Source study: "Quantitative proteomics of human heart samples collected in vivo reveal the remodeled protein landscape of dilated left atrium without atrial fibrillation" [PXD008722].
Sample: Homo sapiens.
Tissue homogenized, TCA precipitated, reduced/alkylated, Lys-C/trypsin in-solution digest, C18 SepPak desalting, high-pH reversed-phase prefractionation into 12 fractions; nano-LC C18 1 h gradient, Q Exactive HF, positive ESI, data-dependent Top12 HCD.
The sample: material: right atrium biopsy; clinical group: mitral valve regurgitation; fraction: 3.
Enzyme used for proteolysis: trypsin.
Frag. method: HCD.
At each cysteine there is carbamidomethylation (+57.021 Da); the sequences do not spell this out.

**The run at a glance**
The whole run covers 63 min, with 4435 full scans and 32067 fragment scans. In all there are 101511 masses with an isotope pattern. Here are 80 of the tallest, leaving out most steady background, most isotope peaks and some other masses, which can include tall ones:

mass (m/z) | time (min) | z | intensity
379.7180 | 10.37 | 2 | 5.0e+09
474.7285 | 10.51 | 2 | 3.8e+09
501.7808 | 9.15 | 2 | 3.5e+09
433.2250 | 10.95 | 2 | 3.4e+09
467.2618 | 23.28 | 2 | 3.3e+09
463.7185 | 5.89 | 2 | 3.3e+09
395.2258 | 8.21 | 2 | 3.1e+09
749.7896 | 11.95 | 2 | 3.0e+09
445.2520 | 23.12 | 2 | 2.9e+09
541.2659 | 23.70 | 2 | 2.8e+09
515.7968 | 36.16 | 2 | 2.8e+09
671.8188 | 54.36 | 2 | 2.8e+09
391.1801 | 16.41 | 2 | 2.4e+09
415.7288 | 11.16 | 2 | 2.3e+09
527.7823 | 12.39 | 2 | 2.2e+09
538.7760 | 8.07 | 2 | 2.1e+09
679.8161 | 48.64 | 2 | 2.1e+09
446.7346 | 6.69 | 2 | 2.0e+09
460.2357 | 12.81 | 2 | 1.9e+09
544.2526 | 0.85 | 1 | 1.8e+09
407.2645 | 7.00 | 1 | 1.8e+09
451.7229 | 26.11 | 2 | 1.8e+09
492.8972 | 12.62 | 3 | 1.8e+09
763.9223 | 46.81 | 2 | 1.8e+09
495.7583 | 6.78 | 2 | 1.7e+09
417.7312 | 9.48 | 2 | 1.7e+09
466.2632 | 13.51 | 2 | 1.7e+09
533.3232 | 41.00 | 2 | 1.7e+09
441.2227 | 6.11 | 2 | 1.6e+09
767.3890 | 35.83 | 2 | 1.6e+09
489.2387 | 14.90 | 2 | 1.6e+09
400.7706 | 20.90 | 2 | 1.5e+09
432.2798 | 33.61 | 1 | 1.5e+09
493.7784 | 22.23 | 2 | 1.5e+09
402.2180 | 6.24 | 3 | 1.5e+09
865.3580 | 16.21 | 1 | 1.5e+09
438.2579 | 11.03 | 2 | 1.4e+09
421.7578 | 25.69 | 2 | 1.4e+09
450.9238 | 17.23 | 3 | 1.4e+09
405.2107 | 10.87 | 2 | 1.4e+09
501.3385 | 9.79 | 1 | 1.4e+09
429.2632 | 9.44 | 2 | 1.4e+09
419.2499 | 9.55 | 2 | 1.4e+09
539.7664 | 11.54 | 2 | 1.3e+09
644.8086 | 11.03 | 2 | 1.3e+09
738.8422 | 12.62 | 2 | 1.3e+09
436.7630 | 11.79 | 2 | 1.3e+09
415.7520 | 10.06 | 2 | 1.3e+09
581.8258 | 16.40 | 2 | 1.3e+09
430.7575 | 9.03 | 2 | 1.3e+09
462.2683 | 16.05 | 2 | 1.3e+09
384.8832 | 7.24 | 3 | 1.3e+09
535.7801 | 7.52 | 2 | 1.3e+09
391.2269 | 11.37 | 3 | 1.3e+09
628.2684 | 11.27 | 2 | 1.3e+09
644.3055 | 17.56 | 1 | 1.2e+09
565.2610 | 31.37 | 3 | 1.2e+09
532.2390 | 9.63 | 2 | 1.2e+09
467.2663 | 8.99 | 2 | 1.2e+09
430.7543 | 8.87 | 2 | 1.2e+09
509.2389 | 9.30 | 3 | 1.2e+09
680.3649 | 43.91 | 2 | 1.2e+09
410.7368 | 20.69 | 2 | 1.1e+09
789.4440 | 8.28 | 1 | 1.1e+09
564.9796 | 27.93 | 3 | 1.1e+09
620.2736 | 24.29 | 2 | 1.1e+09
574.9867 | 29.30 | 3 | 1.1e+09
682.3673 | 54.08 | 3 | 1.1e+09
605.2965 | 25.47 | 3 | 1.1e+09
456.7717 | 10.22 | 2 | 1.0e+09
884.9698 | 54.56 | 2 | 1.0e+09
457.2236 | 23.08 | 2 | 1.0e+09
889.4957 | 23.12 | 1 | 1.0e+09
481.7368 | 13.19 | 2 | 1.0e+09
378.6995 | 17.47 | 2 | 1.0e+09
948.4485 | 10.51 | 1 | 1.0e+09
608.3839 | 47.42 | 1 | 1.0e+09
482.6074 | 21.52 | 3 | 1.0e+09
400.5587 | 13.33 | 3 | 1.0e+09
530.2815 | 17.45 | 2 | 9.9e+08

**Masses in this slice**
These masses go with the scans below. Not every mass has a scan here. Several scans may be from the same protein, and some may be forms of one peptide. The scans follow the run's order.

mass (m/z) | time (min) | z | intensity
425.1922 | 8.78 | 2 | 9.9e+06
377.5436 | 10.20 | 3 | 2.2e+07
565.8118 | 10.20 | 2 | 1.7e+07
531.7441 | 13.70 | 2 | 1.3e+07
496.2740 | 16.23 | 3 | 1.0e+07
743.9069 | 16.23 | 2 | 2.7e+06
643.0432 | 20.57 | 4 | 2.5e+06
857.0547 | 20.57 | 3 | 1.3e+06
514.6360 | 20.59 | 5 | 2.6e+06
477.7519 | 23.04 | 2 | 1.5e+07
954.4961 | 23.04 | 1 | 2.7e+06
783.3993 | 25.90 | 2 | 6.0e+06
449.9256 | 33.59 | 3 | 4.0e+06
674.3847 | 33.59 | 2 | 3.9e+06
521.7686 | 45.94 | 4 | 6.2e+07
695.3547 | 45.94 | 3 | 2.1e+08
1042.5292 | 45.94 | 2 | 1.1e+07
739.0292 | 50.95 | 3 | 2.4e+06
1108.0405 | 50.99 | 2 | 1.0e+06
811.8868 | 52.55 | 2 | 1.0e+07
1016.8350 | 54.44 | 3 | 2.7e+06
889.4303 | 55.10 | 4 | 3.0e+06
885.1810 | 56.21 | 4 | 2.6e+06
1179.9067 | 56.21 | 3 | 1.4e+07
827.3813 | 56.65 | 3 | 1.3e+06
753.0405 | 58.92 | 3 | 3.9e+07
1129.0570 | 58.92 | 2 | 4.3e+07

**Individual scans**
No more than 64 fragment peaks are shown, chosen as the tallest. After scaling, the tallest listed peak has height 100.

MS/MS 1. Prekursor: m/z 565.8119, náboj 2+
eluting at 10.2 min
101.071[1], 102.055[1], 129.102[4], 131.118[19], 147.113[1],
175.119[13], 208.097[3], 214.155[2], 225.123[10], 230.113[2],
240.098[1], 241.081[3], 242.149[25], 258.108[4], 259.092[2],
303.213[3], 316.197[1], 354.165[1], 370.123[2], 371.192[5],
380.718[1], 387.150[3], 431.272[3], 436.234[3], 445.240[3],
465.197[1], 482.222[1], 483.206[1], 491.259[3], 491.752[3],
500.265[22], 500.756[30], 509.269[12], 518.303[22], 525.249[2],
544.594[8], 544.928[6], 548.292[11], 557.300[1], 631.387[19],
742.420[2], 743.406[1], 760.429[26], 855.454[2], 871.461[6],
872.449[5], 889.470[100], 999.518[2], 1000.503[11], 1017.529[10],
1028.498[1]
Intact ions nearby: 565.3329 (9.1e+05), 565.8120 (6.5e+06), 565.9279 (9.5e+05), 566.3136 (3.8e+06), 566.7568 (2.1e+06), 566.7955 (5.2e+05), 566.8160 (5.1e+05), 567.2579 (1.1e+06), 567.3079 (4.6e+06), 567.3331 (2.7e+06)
Match: IQEEISQKR, 99%
Ion assignments:
ion	m/z
Q immonium	101.07
E immonium	102.06
y1	175.12
a2	214.16
b2-NH3	225.12
QE-CO internal	230.11
QE-H2O internal	240.10
EE-H2O internal	241.08
b2	242.15
QE internal	258.11
EE internal	259.09
y2	303.21
y5²⁺	316.20
b3-NH3	354.17
b3	371.19
y6²⁺	380.72
QEE internal	387.15
y3	431.27
y7-H2O²⁺	436.23
y7²⁺	445.24
b4-H2O	482.22
b4-NH3	483.21
y8-H2O²⁺	500.27
y8-NH3²⁺	500.76
y8²⁺	509.27
y4	518.30
precursor-NH3²⁺	557.30
y5	631.39
y6-H2O	742.42
y6-NH3	743.41
y6	760.43
y7-H2O	871.46
y7-NH3	872.45
y7	889.47
y8-H2O	999.52
y8-NH3	1000.50
y8	1017.53

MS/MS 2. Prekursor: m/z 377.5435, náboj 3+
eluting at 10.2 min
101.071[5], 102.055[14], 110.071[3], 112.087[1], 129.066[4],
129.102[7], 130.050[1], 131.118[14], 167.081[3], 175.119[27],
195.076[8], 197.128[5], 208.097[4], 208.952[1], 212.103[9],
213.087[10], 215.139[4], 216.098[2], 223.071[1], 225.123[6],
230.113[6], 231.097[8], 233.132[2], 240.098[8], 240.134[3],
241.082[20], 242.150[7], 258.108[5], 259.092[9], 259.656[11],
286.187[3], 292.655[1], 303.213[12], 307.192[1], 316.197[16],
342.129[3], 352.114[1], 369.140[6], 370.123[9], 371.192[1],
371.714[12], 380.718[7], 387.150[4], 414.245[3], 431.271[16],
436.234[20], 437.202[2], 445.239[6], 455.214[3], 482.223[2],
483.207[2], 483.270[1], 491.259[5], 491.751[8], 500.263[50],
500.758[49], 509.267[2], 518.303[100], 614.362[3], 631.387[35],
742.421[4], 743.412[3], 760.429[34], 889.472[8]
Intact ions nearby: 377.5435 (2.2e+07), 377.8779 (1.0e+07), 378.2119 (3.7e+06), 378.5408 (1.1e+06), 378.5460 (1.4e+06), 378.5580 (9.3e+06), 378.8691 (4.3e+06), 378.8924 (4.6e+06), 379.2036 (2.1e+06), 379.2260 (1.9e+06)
Same neutral mass as scan 1, at another charge and at about the same time. Shared peaks include that scan's y4, y5, y5²⁺, y6, y6²⁺, y7, y7²⁺ and y8²⁺.
Match: IQEEISQKR, 99%
Ion assignments:
ion	m/z
Q immonium	101.07
E immonium	102.06
R-NH3 immonium	112.09
y1	175.12
SQ internal	216.10
b2-NH3	225.12
QE-CO internal	230.11
EE-CO internal	231.10
QE-H2O internal	240.10
EE-H2O internal	241.08
b2	242.15
QE internal	258.11
EE internal	259.09
y4²⁺	259.66
y2-NH3	286.19
y2	303.21
y5-H2O²⁺	307.19
y5²⁺	316.20
QEE-H2O internal	369.14
b3	371.19
y6-H2O²⁺	371.71
y6²⁺	380.72
QEE internal	387.15
y3-NH3	414.25
y3	431.27
y7-H2O²⁺	436.23
y7²⁺	445.24
b4-H2O	482.22
b4-NH3	483.21
y8-H2O²⁺	500.26
y8-NH3²⁺	500.76
y8²⁺	509.27
y4	518.30
y5-NH3	614.36
y5	631.39
y6-H2O	742.42
y6	760.43
y7	889.47

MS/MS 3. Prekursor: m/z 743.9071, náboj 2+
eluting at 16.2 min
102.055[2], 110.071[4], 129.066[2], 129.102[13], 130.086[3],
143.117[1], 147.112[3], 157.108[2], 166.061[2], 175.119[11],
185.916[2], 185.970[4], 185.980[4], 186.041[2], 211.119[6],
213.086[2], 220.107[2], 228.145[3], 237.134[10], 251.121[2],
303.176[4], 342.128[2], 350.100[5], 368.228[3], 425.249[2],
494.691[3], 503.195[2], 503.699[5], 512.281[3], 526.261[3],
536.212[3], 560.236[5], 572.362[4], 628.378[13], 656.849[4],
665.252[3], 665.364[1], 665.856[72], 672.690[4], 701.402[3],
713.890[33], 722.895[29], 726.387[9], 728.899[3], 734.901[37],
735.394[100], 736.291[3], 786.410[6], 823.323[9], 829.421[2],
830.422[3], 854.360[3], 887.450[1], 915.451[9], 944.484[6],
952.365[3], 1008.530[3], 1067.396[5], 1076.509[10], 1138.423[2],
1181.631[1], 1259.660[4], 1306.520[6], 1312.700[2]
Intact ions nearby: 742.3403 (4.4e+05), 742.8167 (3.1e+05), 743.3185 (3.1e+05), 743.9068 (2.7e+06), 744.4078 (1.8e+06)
Match: ARISASAEELRQR, 90%
Ion assignments:
ion	m/z
E immonium	102.06
y1-H2O	157.11
y1	175.12
b2-NH3	211.12
b2	228.15
y2	303.18
y4	572.36
b12²⁺	656.85
y5	701.40
precursor-H2O²⁺	734.90
precursor-NH3²⁺	735.39
b8	786.41
a9	887.45
b9	915.45
y11	1259.66
b12	1312.70

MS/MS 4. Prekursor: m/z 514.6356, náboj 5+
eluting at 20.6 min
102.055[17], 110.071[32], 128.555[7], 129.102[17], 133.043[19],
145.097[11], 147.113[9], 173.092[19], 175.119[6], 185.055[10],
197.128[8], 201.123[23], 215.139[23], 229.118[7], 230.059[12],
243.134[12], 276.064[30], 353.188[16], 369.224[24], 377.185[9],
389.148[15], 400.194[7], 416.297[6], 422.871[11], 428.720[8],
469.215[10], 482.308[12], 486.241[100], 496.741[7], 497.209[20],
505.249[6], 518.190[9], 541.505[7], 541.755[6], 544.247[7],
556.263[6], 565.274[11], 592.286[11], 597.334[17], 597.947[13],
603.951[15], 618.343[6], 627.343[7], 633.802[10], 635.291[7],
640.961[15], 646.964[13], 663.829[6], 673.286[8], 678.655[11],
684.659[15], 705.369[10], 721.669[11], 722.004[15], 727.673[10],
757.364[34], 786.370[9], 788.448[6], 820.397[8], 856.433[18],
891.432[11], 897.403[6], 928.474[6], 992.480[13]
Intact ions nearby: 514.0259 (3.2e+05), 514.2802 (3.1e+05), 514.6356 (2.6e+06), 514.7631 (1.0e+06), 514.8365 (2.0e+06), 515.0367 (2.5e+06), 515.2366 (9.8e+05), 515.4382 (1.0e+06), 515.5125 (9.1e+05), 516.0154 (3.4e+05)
Match: CDLELETNGRDHHTADLCREK, 99%
Ion assignments:
ion	m/z
E immonium	102.06
H immonium	110.07
y1-H2O	129.10
a1	133.04
y1	147.11
b2	276.06
y5²⁺	353.19
y9³⁺	377.19
b3	389.15
y10³⁺	422.87
y8²⁺	496.74
b4	518.19
y9-H2O²⁺	556.26
y9²⁺	565.27
y4	592.29
y15³⁺	603.95
y10²⁺	633.80
y16³⁺	646.96
y17³⁺	684.66
y5	705.37
y18³⁺	727.67
y6	820.40
y7	891.43
y8	992.48

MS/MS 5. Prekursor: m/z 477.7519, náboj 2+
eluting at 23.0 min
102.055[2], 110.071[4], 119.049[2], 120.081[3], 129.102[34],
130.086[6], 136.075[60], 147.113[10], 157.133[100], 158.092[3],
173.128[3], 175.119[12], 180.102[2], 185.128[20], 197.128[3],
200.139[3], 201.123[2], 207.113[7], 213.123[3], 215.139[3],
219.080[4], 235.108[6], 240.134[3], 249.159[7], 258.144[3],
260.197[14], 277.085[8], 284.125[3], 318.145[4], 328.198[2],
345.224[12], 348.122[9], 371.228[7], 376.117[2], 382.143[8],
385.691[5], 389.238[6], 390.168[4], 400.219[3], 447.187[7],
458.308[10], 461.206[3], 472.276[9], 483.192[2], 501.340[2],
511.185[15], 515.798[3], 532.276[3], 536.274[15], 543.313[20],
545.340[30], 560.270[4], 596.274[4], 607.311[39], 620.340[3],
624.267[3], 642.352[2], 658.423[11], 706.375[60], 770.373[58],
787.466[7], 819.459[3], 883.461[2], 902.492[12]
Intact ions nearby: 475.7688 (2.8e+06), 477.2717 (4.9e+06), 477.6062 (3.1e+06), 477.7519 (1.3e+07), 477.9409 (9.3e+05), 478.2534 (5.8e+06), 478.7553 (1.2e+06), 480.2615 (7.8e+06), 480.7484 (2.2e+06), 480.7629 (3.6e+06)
Match: ALYAM[+15.9949]EIK, 99%
Ion assignments:
ion	m/z
E immonium	102.06
y1-H2O	129.10
y1-NH3	130.09
Y immonium	136.08
y1	147.11
a2	157.13
b2	185.13
YA-CO internal	207.11
AM[+15.9949] internal	219.08
YA internal	235.11
y2	260.20
M[+15.9949]E internal	277.09
AM[+15.9949]E internal	348.12
y3-H2O	371.23
YAM[+15.9949] internal	382.14
y6²⁺	385.69
y3	389.24
M[+15.9949]EI internal	390.17
AM[+15.9949]EI internal	461.21
y4-CH4SO	472.28
YAM[+15.9949]E internal	511.19
y4	536.27
y5-CH4SO	543.31
y5	607.31
y6-CH4SO	706.38
y6	770.37
y7-CH4SO	819.46
y7	883.46

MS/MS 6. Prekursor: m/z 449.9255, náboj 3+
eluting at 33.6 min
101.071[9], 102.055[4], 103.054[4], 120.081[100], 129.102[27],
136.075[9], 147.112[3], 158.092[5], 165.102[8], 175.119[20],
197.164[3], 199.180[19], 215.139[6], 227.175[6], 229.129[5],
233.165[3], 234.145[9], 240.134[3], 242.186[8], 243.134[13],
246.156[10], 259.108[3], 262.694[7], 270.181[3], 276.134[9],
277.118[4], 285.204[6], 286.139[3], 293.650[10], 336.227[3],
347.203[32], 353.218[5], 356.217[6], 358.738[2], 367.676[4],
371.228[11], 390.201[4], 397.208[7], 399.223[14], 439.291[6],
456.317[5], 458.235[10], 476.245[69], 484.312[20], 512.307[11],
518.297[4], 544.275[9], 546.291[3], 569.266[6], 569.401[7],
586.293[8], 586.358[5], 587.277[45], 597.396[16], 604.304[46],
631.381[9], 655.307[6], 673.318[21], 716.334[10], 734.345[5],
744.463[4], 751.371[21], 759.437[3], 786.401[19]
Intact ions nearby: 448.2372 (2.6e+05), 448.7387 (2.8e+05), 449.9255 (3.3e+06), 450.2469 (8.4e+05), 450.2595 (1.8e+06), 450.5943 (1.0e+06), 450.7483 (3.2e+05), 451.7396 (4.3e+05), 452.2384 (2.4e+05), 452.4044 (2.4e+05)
Match: LKELIFQETAR, 99%
Ion assignments:
ion	m/z
Q immonium	101.07
E immonium	102.06
F immonium	120.08
y1-NH3	158.09
y3-H2O²⁺	165.10
y1	175.12
LI-CO internal	199.18
EL-CO internal	215.14
LI internal	227.18
y2-NH3	229.13
b4-NH3²⁺	234.15
b2	242.19
EL internal	243.13
y2	246.16
FQ internal	276.13
y5-H2O²⁺	293.65
y3	347.20
b3-H2O	353.22
ELI internal	356.22
y6-NH3²⁺	367.68
b3	371.23
a4	456.32
y4-H2O	458.24
y4	476.25
b4	484.31
a5	569.40
y5-H2O	586.29
y5-NH3	587.28
b5	597.40
y5	604.30
y6-NH3	734.35
b6	744.46
y6	751.37

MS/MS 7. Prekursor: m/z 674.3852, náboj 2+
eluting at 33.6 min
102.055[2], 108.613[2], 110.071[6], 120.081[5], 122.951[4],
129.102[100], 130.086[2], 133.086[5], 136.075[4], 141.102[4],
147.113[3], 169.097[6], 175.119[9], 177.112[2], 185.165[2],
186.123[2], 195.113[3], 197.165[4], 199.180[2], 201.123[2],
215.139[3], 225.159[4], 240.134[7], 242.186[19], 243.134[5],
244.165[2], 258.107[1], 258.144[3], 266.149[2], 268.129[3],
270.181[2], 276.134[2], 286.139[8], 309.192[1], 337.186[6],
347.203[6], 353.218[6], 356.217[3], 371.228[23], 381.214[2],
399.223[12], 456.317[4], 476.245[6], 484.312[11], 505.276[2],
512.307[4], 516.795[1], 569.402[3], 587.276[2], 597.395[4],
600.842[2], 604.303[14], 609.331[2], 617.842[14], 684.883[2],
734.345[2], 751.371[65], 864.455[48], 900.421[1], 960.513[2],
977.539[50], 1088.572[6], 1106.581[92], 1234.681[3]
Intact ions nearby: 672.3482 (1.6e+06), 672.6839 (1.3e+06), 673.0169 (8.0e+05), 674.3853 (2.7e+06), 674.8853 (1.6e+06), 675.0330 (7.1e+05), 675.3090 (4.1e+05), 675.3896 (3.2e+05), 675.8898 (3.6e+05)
Same neutral mass as scan 6, in a different charge state and at about the same time. The peaks in common include that scan's b3, b4, b5, y1, y3, y4, y5 and y6.
Match: LKELIFQETAR, 99%
Ion assignments:
ion	m/z
E immonium	102.06
F immonium	120.08
y1	175.12
EL-CO internal	215.14
b2-NH3	225.16
KE-H2O internal	240.13
b2	242.19
EL internal	243.13
QE internal	258.11
KE internal	258.14
FQ internal	276.13
y3	347.20
b3-H2O	353.22
ELI internal	356.22
b3	371.23
a4	456.32
y4	476.25
b4	484.31
a5	569.40
y5-NH3	587.28
b5	597.40
y5	604.30
y10-NH3²⁺	609.33
y10²⁺	617.84
y6-NH3	734.35
y6	751.37
y7	864.46
y8-NH3	960.51
y8	977.54
y9-H2O	1088.57
y9	1106.58
y10	1234.68

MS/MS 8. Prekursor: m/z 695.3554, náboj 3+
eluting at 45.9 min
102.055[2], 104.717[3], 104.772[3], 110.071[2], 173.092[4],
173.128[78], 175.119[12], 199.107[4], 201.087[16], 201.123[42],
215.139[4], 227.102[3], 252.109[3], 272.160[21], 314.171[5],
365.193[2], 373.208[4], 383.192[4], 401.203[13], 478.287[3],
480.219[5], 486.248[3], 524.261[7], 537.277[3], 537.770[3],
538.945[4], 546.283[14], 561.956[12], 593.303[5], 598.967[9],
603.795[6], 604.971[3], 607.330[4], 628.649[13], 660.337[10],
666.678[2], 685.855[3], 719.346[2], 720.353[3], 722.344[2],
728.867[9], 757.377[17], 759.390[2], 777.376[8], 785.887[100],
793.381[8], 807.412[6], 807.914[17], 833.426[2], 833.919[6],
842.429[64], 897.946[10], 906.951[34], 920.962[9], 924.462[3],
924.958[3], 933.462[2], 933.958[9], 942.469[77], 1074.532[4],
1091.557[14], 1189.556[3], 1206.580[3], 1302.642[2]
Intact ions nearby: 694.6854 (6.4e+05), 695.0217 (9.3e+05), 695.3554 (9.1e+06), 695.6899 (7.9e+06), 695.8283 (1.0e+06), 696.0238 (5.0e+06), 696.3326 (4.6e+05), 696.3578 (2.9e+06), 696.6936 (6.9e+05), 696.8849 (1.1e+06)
Match: SLAELGGHLDQQVEEFRR, 99%
Ion assignments:
ion	m/z
E immonium	102.06
H immonium	110.07
AE-CO internal	173.09
a2	173.13
y1	175.12
AE internal	201.09
b2	201.12
GGH internal	252.11
b3	272.16
LAE internal	314.17
LGGH internal	365.19
a4	373.21
b4	401.20
y3	478.29
y8-H2O²⁺	537.28
y8-NH3²⁺	537.77
y8²⁺	546.28
y9²⁺	603.80
y15³⁺	604.97
y4	607.33
y16³⁺	628.65
y10²⁺	660.34
y5-NH3	719.35
y11-NH3²⁺	720.35
y11²⁺	728.87
y12²⁺	757.38
y13-NH3²⁺	777.38
y13²⁺	785.89
y14-H2O²⁺	833.43
y14-NH3²⁺	833.92
y14²⁺	842.43
y15-H2O²⁺	897.95
y15²⁺	906.95
y16-H2O²⁺	933.46
y16-NH3²⁺	933.96
y16²⁺	942.47
y8-NH3	1074.53
y8	1091.56
y9-NH3	1189.56
y9	1206.58
y10-NH3	1302.64

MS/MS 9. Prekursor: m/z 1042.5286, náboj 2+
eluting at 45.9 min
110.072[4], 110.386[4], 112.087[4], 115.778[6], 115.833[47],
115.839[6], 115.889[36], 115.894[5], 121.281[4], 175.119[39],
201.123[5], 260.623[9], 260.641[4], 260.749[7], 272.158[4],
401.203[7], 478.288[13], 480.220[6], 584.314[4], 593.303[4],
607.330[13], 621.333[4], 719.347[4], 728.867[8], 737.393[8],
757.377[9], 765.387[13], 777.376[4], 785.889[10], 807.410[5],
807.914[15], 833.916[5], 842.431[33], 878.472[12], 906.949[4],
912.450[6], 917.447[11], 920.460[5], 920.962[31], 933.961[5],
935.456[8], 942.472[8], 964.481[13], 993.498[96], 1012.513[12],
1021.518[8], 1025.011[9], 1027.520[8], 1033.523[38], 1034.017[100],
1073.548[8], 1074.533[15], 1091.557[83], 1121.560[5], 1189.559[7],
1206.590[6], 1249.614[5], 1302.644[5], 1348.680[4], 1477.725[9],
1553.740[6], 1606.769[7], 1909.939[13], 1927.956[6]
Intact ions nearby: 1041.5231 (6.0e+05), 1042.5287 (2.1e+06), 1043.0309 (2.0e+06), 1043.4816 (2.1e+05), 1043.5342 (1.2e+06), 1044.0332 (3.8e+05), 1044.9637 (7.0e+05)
The same neutral mass as scan 8, at another charge and at about the same time. Recurring here: scan 8's y8, y9, y11²⁺, y12²⁺, y13²⁺, y14²⁺, y15²⁺ and y16²⁺.
Match: SLAELGGHLDQQVEEFRR, 99%
Ion assignments:
ion	m/z
H immonium	110.07
R-NH3 immonium	112.09
y1	175.12
b2	201.12
b3	272.16
b4	401.20
y3	478.29
y4	607.33
y5-NH3	719.35
y11²⁺	728.87
a8	737.39
y12²⁺	757.38
b8	765.39
y13-NH3²⁺	777.38
y13²⁺	785.89
y14-NH3²⁺	833.92
y14²⁺	842.43
b9	878.47
y15²⁺	906.95
y16-NH3²⁺	933.96
y16²⁺	942.47
b10	993.50
precursor-H2O²⁺	1033.52
precursor-NH3²⁺	1034.02
y8-H2O	1073.55
y8-NH3	1074.53
y8	1091.56
b11	1121.56
y9-NH3	1189.56
y9	1206.59
b12	1249.61
y10-NH3	1302.64
b13	1348.68
b14	1477.73
y13-NH3	1553.74
b15	1606.77
b17	1909.94

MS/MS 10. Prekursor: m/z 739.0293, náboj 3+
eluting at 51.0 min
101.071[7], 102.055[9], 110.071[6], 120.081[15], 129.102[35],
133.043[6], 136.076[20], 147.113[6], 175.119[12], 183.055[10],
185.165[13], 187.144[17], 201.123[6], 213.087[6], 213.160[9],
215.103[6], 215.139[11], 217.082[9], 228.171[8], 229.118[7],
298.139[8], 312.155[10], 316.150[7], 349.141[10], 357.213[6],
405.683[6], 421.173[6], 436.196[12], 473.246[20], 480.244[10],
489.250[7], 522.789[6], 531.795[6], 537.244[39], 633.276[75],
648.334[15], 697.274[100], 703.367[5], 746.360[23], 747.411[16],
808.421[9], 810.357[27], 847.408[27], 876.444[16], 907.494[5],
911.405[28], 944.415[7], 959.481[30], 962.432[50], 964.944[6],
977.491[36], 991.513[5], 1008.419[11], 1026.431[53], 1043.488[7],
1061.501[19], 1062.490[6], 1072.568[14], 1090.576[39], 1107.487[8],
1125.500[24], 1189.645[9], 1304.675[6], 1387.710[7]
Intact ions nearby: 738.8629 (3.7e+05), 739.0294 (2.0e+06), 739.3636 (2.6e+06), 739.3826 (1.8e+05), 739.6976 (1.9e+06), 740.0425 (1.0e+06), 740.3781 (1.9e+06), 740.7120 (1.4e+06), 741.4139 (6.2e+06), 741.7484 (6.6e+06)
Match: VKEYQVETIVDTLCTNM[+15.9949]R, 98%
Ion assignments:
ion	m/z
Q immonium	101.07
E immonium	102.06
C(cam) immonium	133.04
Y immonium	136.08
y1	175.12
IV-CO internal	185.17
TI-CO internal	187.14
VE-CO internal	201.12
IV internal	213.16
VD internal	215.10
TI internal	215.14
DT internal	217.08
b2	228.17
VE internal	229.12
VDT-H2O internal	298.14
VDT internal	316.15
y5²⁺	349.14
b3	357.21
y6²⁺	405.68
EYQ internal	421.17
y3	436.20
y4-CH4SO	473.25
b8-H2O²⁺	480.24
b8²⁺	489.25
y4	537.24
y5-CH4SO	633.28
b5	648.33
y5	697.27
b12²⁺	703.37
y6-CH4SO	746.36
y6	810.36
y7-CH4SO	847.41
b7	876.44
y7	911.41
b8-H2O	959.48
y8-CH4SO	962.43
b8	977.49
y8-H2O	1008.42
y8	1026.43
y9-CH4SO	1061.50
b9-H2O	1072.57
b9	1090.58
y9-H2O	1107.49
y9	1125.50
b10	1189.65
b11	1304.68
b12-H2O	1387.71

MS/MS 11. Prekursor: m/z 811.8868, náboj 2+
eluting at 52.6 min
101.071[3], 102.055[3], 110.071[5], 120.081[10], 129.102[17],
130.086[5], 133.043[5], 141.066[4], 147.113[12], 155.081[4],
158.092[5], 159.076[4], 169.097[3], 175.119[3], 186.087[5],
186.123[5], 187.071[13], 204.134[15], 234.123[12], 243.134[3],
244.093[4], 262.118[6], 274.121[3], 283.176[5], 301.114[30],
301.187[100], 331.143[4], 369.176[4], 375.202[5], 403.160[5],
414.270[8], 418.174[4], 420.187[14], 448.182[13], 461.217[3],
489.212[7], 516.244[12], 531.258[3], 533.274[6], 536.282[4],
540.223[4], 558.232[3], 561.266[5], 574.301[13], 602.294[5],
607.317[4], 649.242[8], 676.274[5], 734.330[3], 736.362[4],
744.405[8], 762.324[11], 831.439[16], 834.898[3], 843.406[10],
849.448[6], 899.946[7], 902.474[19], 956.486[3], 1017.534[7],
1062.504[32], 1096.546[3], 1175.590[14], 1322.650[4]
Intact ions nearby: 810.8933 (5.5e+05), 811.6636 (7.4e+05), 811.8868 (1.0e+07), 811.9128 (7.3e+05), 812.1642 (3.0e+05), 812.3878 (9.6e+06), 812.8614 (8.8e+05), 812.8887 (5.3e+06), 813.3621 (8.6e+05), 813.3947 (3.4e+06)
Match: GENFLCASGICIPGK, 99%
Ion assignments:
ion	m/z
E immonium	102.06
F immonium	120.08
y1-H2O	129.10
y1-NH3	130.09
C(cam) immonium	133.04
y1	147.11
PG internal	155.08
a2	159.08
y2-H2O	186.12
b2	187.07
y2	204.13
NF-CO internal	234.12
EN internal	244.09
NF internal	262.12
LC internal	274.12
y3-H2O	283.18
b3	301.11
y3	301.19
GIC internal	331.14
NFL internal	375.20
y4	414.27
SGIC internal	418.17
a4	420.19
b4	448.18
a5	533.27
b5	561.27
y5	574.30
y7	744.41
y8	831.44
y9	902.47
y10	1062.50
y11	1175.59
y12	1322.65

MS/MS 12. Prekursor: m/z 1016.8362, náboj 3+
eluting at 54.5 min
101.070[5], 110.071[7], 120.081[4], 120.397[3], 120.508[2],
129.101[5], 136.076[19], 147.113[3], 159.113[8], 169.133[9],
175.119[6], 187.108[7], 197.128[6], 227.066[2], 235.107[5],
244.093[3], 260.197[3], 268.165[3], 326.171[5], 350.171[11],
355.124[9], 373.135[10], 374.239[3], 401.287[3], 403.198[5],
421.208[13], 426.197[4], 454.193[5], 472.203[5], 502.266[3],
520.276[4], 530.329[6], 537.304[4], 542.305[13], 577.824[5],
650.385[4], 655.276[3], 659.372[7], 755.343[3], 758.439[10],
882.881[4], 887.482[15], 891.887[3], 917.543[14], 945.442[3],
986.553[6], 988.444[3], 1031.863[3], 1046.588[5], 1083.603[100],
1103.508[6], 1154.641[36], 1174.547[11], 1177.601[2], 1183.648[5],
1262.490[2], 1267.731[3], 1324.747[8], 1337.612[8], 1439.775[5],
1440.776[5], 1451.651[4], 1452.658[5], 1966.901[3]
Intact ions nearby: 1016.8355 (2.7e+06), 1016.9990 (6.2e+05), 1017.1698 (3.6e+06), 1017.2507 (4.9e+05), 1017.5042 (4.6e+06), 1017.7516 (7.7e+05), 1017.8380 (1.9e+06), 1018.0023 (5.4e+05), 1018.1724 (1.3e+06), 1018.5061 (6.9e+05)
Match: SVYAVSSNHSAAYNGTDGLAPVEVEELLR, 99%
Ion assignments:
ion	m/z
H immonium	110.07
Y immonium	136.08
a2	159.11
PV-CO internal	169.13
y1	175.12
b2	187.11
PV internal	197.13
YA internal	235.11
APV internal	268.17
PVE internal	326.17
b3	350.17
y3	401.29
b4-H2O	403.20
b4	421.21
b5-H2O	502.27
b5	520.28
y4	530.33
y9²⁺	542.31
y10²⁺	577.82
y5	659.37
y6	758.44
b18-NH3²⁺	882.88
y7	887.48
b9	945.44
y8	986.55
y9	1083.60
b11	1103.51
y10	1154.64
b12	1174.55
y11	1267.73
y12	1324.75
b13	1337.61
y13	1439.78
y13 isotope	1440.78
b14	1451.65
b14 isotope	1452.66

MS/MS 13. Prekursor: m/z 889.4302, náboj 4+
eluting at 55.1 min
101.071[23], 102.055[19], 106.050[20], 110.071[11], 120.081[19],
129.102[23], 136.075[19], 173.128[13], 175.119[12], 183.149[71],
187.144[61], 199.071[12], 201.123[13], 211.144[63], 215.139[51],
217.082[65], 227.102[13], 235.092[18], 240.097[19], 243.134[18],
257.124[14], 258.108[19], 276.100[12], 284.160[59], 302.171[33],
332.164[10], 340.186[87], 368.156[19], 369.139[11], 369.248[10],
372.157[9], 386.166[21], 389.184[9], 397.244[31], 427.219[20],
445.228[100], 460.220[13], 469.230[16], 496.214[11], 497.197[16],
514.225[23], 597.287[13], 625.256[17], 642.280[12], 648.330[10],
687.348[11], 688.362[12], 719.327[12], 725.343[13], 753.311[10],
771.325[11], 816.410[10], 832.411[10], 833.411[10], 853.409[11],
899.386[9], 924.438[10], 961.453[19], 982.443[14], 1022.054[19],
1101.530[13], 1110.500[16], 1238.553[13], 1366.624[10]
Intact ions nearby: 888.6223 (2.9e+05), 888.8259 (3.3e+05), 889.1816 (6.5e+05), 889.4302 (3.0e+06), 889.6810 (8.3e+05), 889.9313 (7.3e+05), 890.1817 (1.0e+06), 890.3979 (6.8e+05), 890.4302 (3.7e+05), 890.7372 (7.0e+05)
Match: TLSLPELEQQQEQQQEQQQEQVQM[+15.9949]LAPLES at M+1, 55%
Ion assignments:
ion	m/z
Q immonium	101.07
E immonium	102.06
y1	106.05
a2	187.14
b2	215.14
y2-H2O	217.08
y2	235.09
b3-H2O	284.16
b3	302.17
M[+15.9949]LA internal	332.16
LPE internal	340.19
EQQ-H2O internal	368.16
EQQ internal	386.17
QM[+15.9949]L internal	389.18
b4-H2O	397.24
y4-H2O	427.22
y4	445.23
QM[+15.9949]LA internal	460.22
PELE internal	469.23
EQQQ internal	514.23
PELEQ internal	597.29
PELEQQ internal	725.34

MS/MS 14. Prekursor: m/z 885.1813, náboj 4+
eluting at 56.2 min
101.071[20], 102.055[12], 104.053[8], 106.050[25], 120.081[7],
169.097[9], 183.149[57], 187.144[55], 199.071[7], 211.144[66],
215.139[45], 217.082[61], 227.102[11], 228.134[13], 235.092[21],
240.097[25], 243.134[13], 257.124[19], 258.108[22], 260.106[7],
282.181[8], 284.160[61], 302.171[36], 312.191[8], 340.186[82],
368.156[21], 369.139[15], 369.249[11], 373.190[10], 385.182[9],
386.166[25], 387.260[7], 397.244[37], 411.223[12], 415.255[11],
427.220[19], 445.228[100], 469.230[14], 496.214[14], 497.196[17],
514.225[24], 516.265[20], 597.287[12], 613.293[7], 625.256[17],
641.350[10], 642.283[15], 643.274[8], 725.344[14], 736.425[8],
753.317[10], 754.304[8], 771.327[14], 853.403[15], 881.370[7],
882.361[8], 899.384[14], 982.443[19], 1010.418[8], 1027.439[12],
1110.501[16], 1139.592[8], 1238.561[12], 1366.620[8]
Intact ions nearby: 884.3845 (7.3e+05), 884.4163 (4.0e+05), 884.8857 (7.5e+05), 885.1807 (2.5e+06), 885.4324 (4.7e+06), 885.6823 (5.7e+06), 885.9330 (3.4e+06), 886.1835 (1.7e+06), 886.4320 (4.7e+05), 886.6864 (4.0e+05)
Match: TLSLPELEQQQEQQQEQQQEQVQMLAPLES, 90%
Ion assignments:
ion	m/z
Q immonium	101.07
E immonium	102.06
M immonium	104.05
y1	106.05
a2	187.14
b2	215.14
y2-H2O	217.08
y2	235.09
LAP internal	282.18
b3-H2O	284.16
b3	302.17
LPE internal	340.19
EQQ-H2O internal	368.16
QML internal	373.19
QQQ internal	385.18
EQQ internal	386.17
a4	387.26
b4-H2O	397.24
APLE internal	411.22
b4	415.26
y4-H2O	427.22
y4	445.23
PELE internal	469.23
EQQQ internal	514.23
y5	516.27
PELEQ internal	597.29
b6	641.35
PELEQQ internal	725.34
b7-H2O	736.43
b10	1139.59

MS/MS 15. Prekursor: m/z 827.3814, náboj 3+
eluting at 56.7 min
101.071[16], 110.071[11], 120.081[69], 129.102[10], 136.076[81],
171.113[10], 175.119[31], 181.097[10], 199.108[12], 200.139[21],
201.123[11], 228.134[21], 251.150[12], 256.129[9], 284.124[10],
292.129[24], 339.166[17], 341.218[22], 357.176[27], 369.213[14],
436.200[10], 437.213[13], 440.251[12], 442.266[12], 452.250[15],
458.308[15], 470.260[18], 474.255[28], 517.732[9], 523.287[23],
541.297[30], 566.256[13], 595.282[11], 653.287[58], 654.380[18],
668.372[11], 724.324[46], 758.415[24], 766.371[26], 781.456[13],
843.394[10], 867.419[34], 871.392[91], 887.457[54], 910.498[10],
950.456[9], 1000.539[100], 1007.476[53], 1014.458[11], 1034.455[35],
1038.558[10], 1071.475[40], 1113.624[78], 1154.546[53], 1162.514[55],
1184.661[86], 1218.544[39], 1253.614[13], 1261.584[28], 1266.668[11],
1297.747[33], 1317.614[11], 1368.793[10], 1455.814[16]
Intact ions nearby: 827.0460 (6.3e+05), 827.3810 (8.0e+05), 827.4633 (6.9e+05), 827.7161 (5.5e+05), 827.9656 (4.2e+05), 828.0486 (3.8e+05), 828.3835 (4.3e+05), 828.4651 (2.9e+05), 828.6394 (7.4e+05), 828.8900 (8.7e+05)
Match: HLSQEEFYQVFGM[+15.9949]TISEFDR at M+1, 99%
Ion assignments:
ion	m/z
Q immonium	101.07
H immonium	110.07
F immonium	120.08
Y immonium	136.08
y1	175.12
QV-CO internal	200.14
LS internal	201.12
QV internal	228.13
b2	251.15
YQ internal	292.13
b7²⁺	436.20
y3	437.21
b8²⁺	517.73
y4	566.26
b5	595.28
y5	653.29
b6	724.32
y6	766.37
a7	843.39
y7	867.42
b7	871.39
y8-CH4SO	950.46
y9-CH4SO	1007.48
y8	1014.46
b8	1034.46
y9	1071.48
y10-CH4SO	1154.55
b9	1162.51
y10	1218.54
y11-CH4SO	1253.61
b10	1261.58
y11	1317.61

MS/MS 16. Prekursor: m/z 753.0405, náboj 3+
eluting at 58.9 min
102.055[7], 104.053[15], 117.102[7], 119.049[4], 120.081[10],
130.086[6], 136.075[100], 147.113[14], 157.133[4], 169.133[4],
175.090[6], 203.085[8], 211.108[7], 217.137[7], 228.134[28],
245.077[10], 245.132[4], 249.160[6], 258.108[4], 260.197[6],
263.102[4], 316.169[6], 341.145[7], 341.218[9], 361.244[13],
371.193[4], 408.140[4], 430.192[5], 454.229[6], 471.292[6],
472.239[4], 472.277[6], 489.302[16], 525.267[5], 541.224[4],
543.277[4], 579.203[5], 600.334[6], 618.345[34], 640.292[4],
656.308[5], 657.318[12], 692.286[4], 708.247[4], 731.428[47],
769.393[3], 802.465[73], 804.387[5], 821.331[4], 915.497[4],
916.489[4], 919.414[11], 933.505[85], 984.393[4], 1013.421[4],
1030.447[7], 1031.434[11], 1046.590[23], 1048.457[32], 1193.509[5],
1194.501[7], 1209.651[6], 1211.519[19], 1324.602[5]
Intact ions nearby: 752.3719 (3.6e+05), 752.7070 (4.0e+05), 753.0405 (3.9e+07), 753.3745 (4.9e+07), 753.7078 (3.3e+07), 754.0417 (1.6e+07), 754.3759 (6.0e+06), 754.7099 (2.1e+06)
Match: VQLSNDFDEYIMAIEQTIK, 99%
Ion assignments:
ion	m/z
E immonium	102.06
M immonium	104.05
F immonium	120.08
y1-NH3	130.09
Y immonium	136.08
y1	147.11
MA-CO internal	175.09
MA internal	203.09
b2-NH3	211.11
IM-CO internal	217.14
b2	228.13
DE internal	245.08
IM internal	245.13
EQ internal	258.11
y2	260.20
DF internal	263.10
IMA internal	316.17
b3	341.22
y3	361.24
IEQ internal	371.19
DEY internal	408.14
LSND internal	430.19
y4-H2O	471.29
IEQT internal	472.24
y4-NH3	472.28
y4	489.30
b5-NH3	525.27
y5-H2O	600.33
y5	618.35
b6-NH3	640.29
b6	657.32
y6	731.43
y7	802.47
b7	804.39
y8-H2O	915.50
b8	919.41
y8	933.51
b9-H2O	1030.45
b9-NH3	1031.43
y9	1046.59
b9	1048.46
b10-H2O	1193.51
b10-NH3	1194.50
y10	1209.65
b10	1211.52
b11	1324.60

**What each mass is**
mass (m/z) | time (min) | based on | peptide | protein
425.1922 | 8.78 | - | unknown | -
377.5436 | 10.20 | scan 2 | IQEEISQKR | PALMD
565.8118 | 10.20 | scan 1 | IQEEISQKR | PALMD
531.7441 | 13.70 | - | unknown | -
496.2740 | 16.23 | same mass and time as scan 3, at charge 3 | ARISASAEELRQR | APOA4
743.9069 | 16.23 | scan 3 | ARISASAEELRQR | APOA4
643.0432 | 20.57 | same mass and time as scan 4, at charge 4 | CDLELETNGRDHHTADLCREK | TGM2
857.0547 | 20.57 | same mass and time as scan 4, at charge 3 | CDLELETNGRDHHTADLCREK | TGM2
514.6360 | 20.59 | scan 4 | CDLELETNGRDHHTADLCREK | TGM2
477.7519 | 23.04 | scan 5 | ALYAM[+15.9949]EIK | PALMD
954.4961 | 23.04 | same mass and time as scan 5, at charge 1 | ALYAM[+15.9949]EIK | PALMD
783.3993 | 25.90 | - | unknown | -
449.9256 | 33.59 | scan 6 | LKELIFQETAR | MAPK3
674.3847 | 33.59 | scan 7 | LKELIFQETAR | MAPK3
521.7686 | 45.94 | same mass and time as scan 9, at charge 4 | SLAELGGHLDQQVEEFRR | APOA4
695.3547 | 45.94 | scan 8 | SLAELGGHLDQQVEEFRR | APOA4
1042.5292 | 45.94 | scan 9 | SLAELGGHLDQQVEEFRR | APOA4
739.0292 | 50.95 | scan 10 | VKEYQVETIVDTLCTNM[+15.9949]R | CAND2
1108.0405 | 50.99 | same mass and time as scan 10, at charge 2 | VKEYQVETIVDTLCTNM[+15.9949]R | CAND2
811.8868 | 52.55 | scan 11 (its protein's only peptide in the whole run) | GENFLCASGICIPGK | CORIN (rests on one peptide)
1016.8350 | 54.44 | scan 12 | SVYAVSSNHSAAYNGTDGLAPVEVEELLR | PALMD
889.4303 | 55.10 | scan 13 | TLSLPELEQQQEQQQEQQQEQVQM[+15.9949]LAPLES at M+1 (uncertain) | APOA4, if the peptide is right
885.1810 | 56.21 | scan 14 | TLSLPELEQQQEQQQEQQQEQVQMLAPLES | APOA4
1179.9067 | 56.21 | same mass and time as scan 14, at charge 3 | TLSLPELEQQQEQQQEQQQEQVQMLAPLES | APOA4
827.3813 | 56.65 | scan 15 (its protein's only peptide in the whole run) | HLSQEEFYQVFGM[+15.9949]TISEFDR at M+1 | ABLIM3 (rests on one peptide)
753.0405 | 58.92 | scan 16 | VQLSNDFDEYIMAIEQTIK | C3
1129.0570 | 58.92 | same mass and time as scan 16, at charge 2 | VQLSNDFDEYIMAIEQTIK | C3

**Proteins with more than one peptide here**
- Scans 1, 2, 5 and 12: 3 peptides of Palmdelphin (PALMD, Q9NP74). These scans cover residues 20-28, 172-179 and 216-244 of its 551 residues.
- Scans 3, 8, 9 and 14: 3 peptides of Apolipoprotein A-IV (APOA4, P06727). These scans cover residues 254-266, 288-305 and 367-396 of its 396 residues. Scan 13 may belong here too.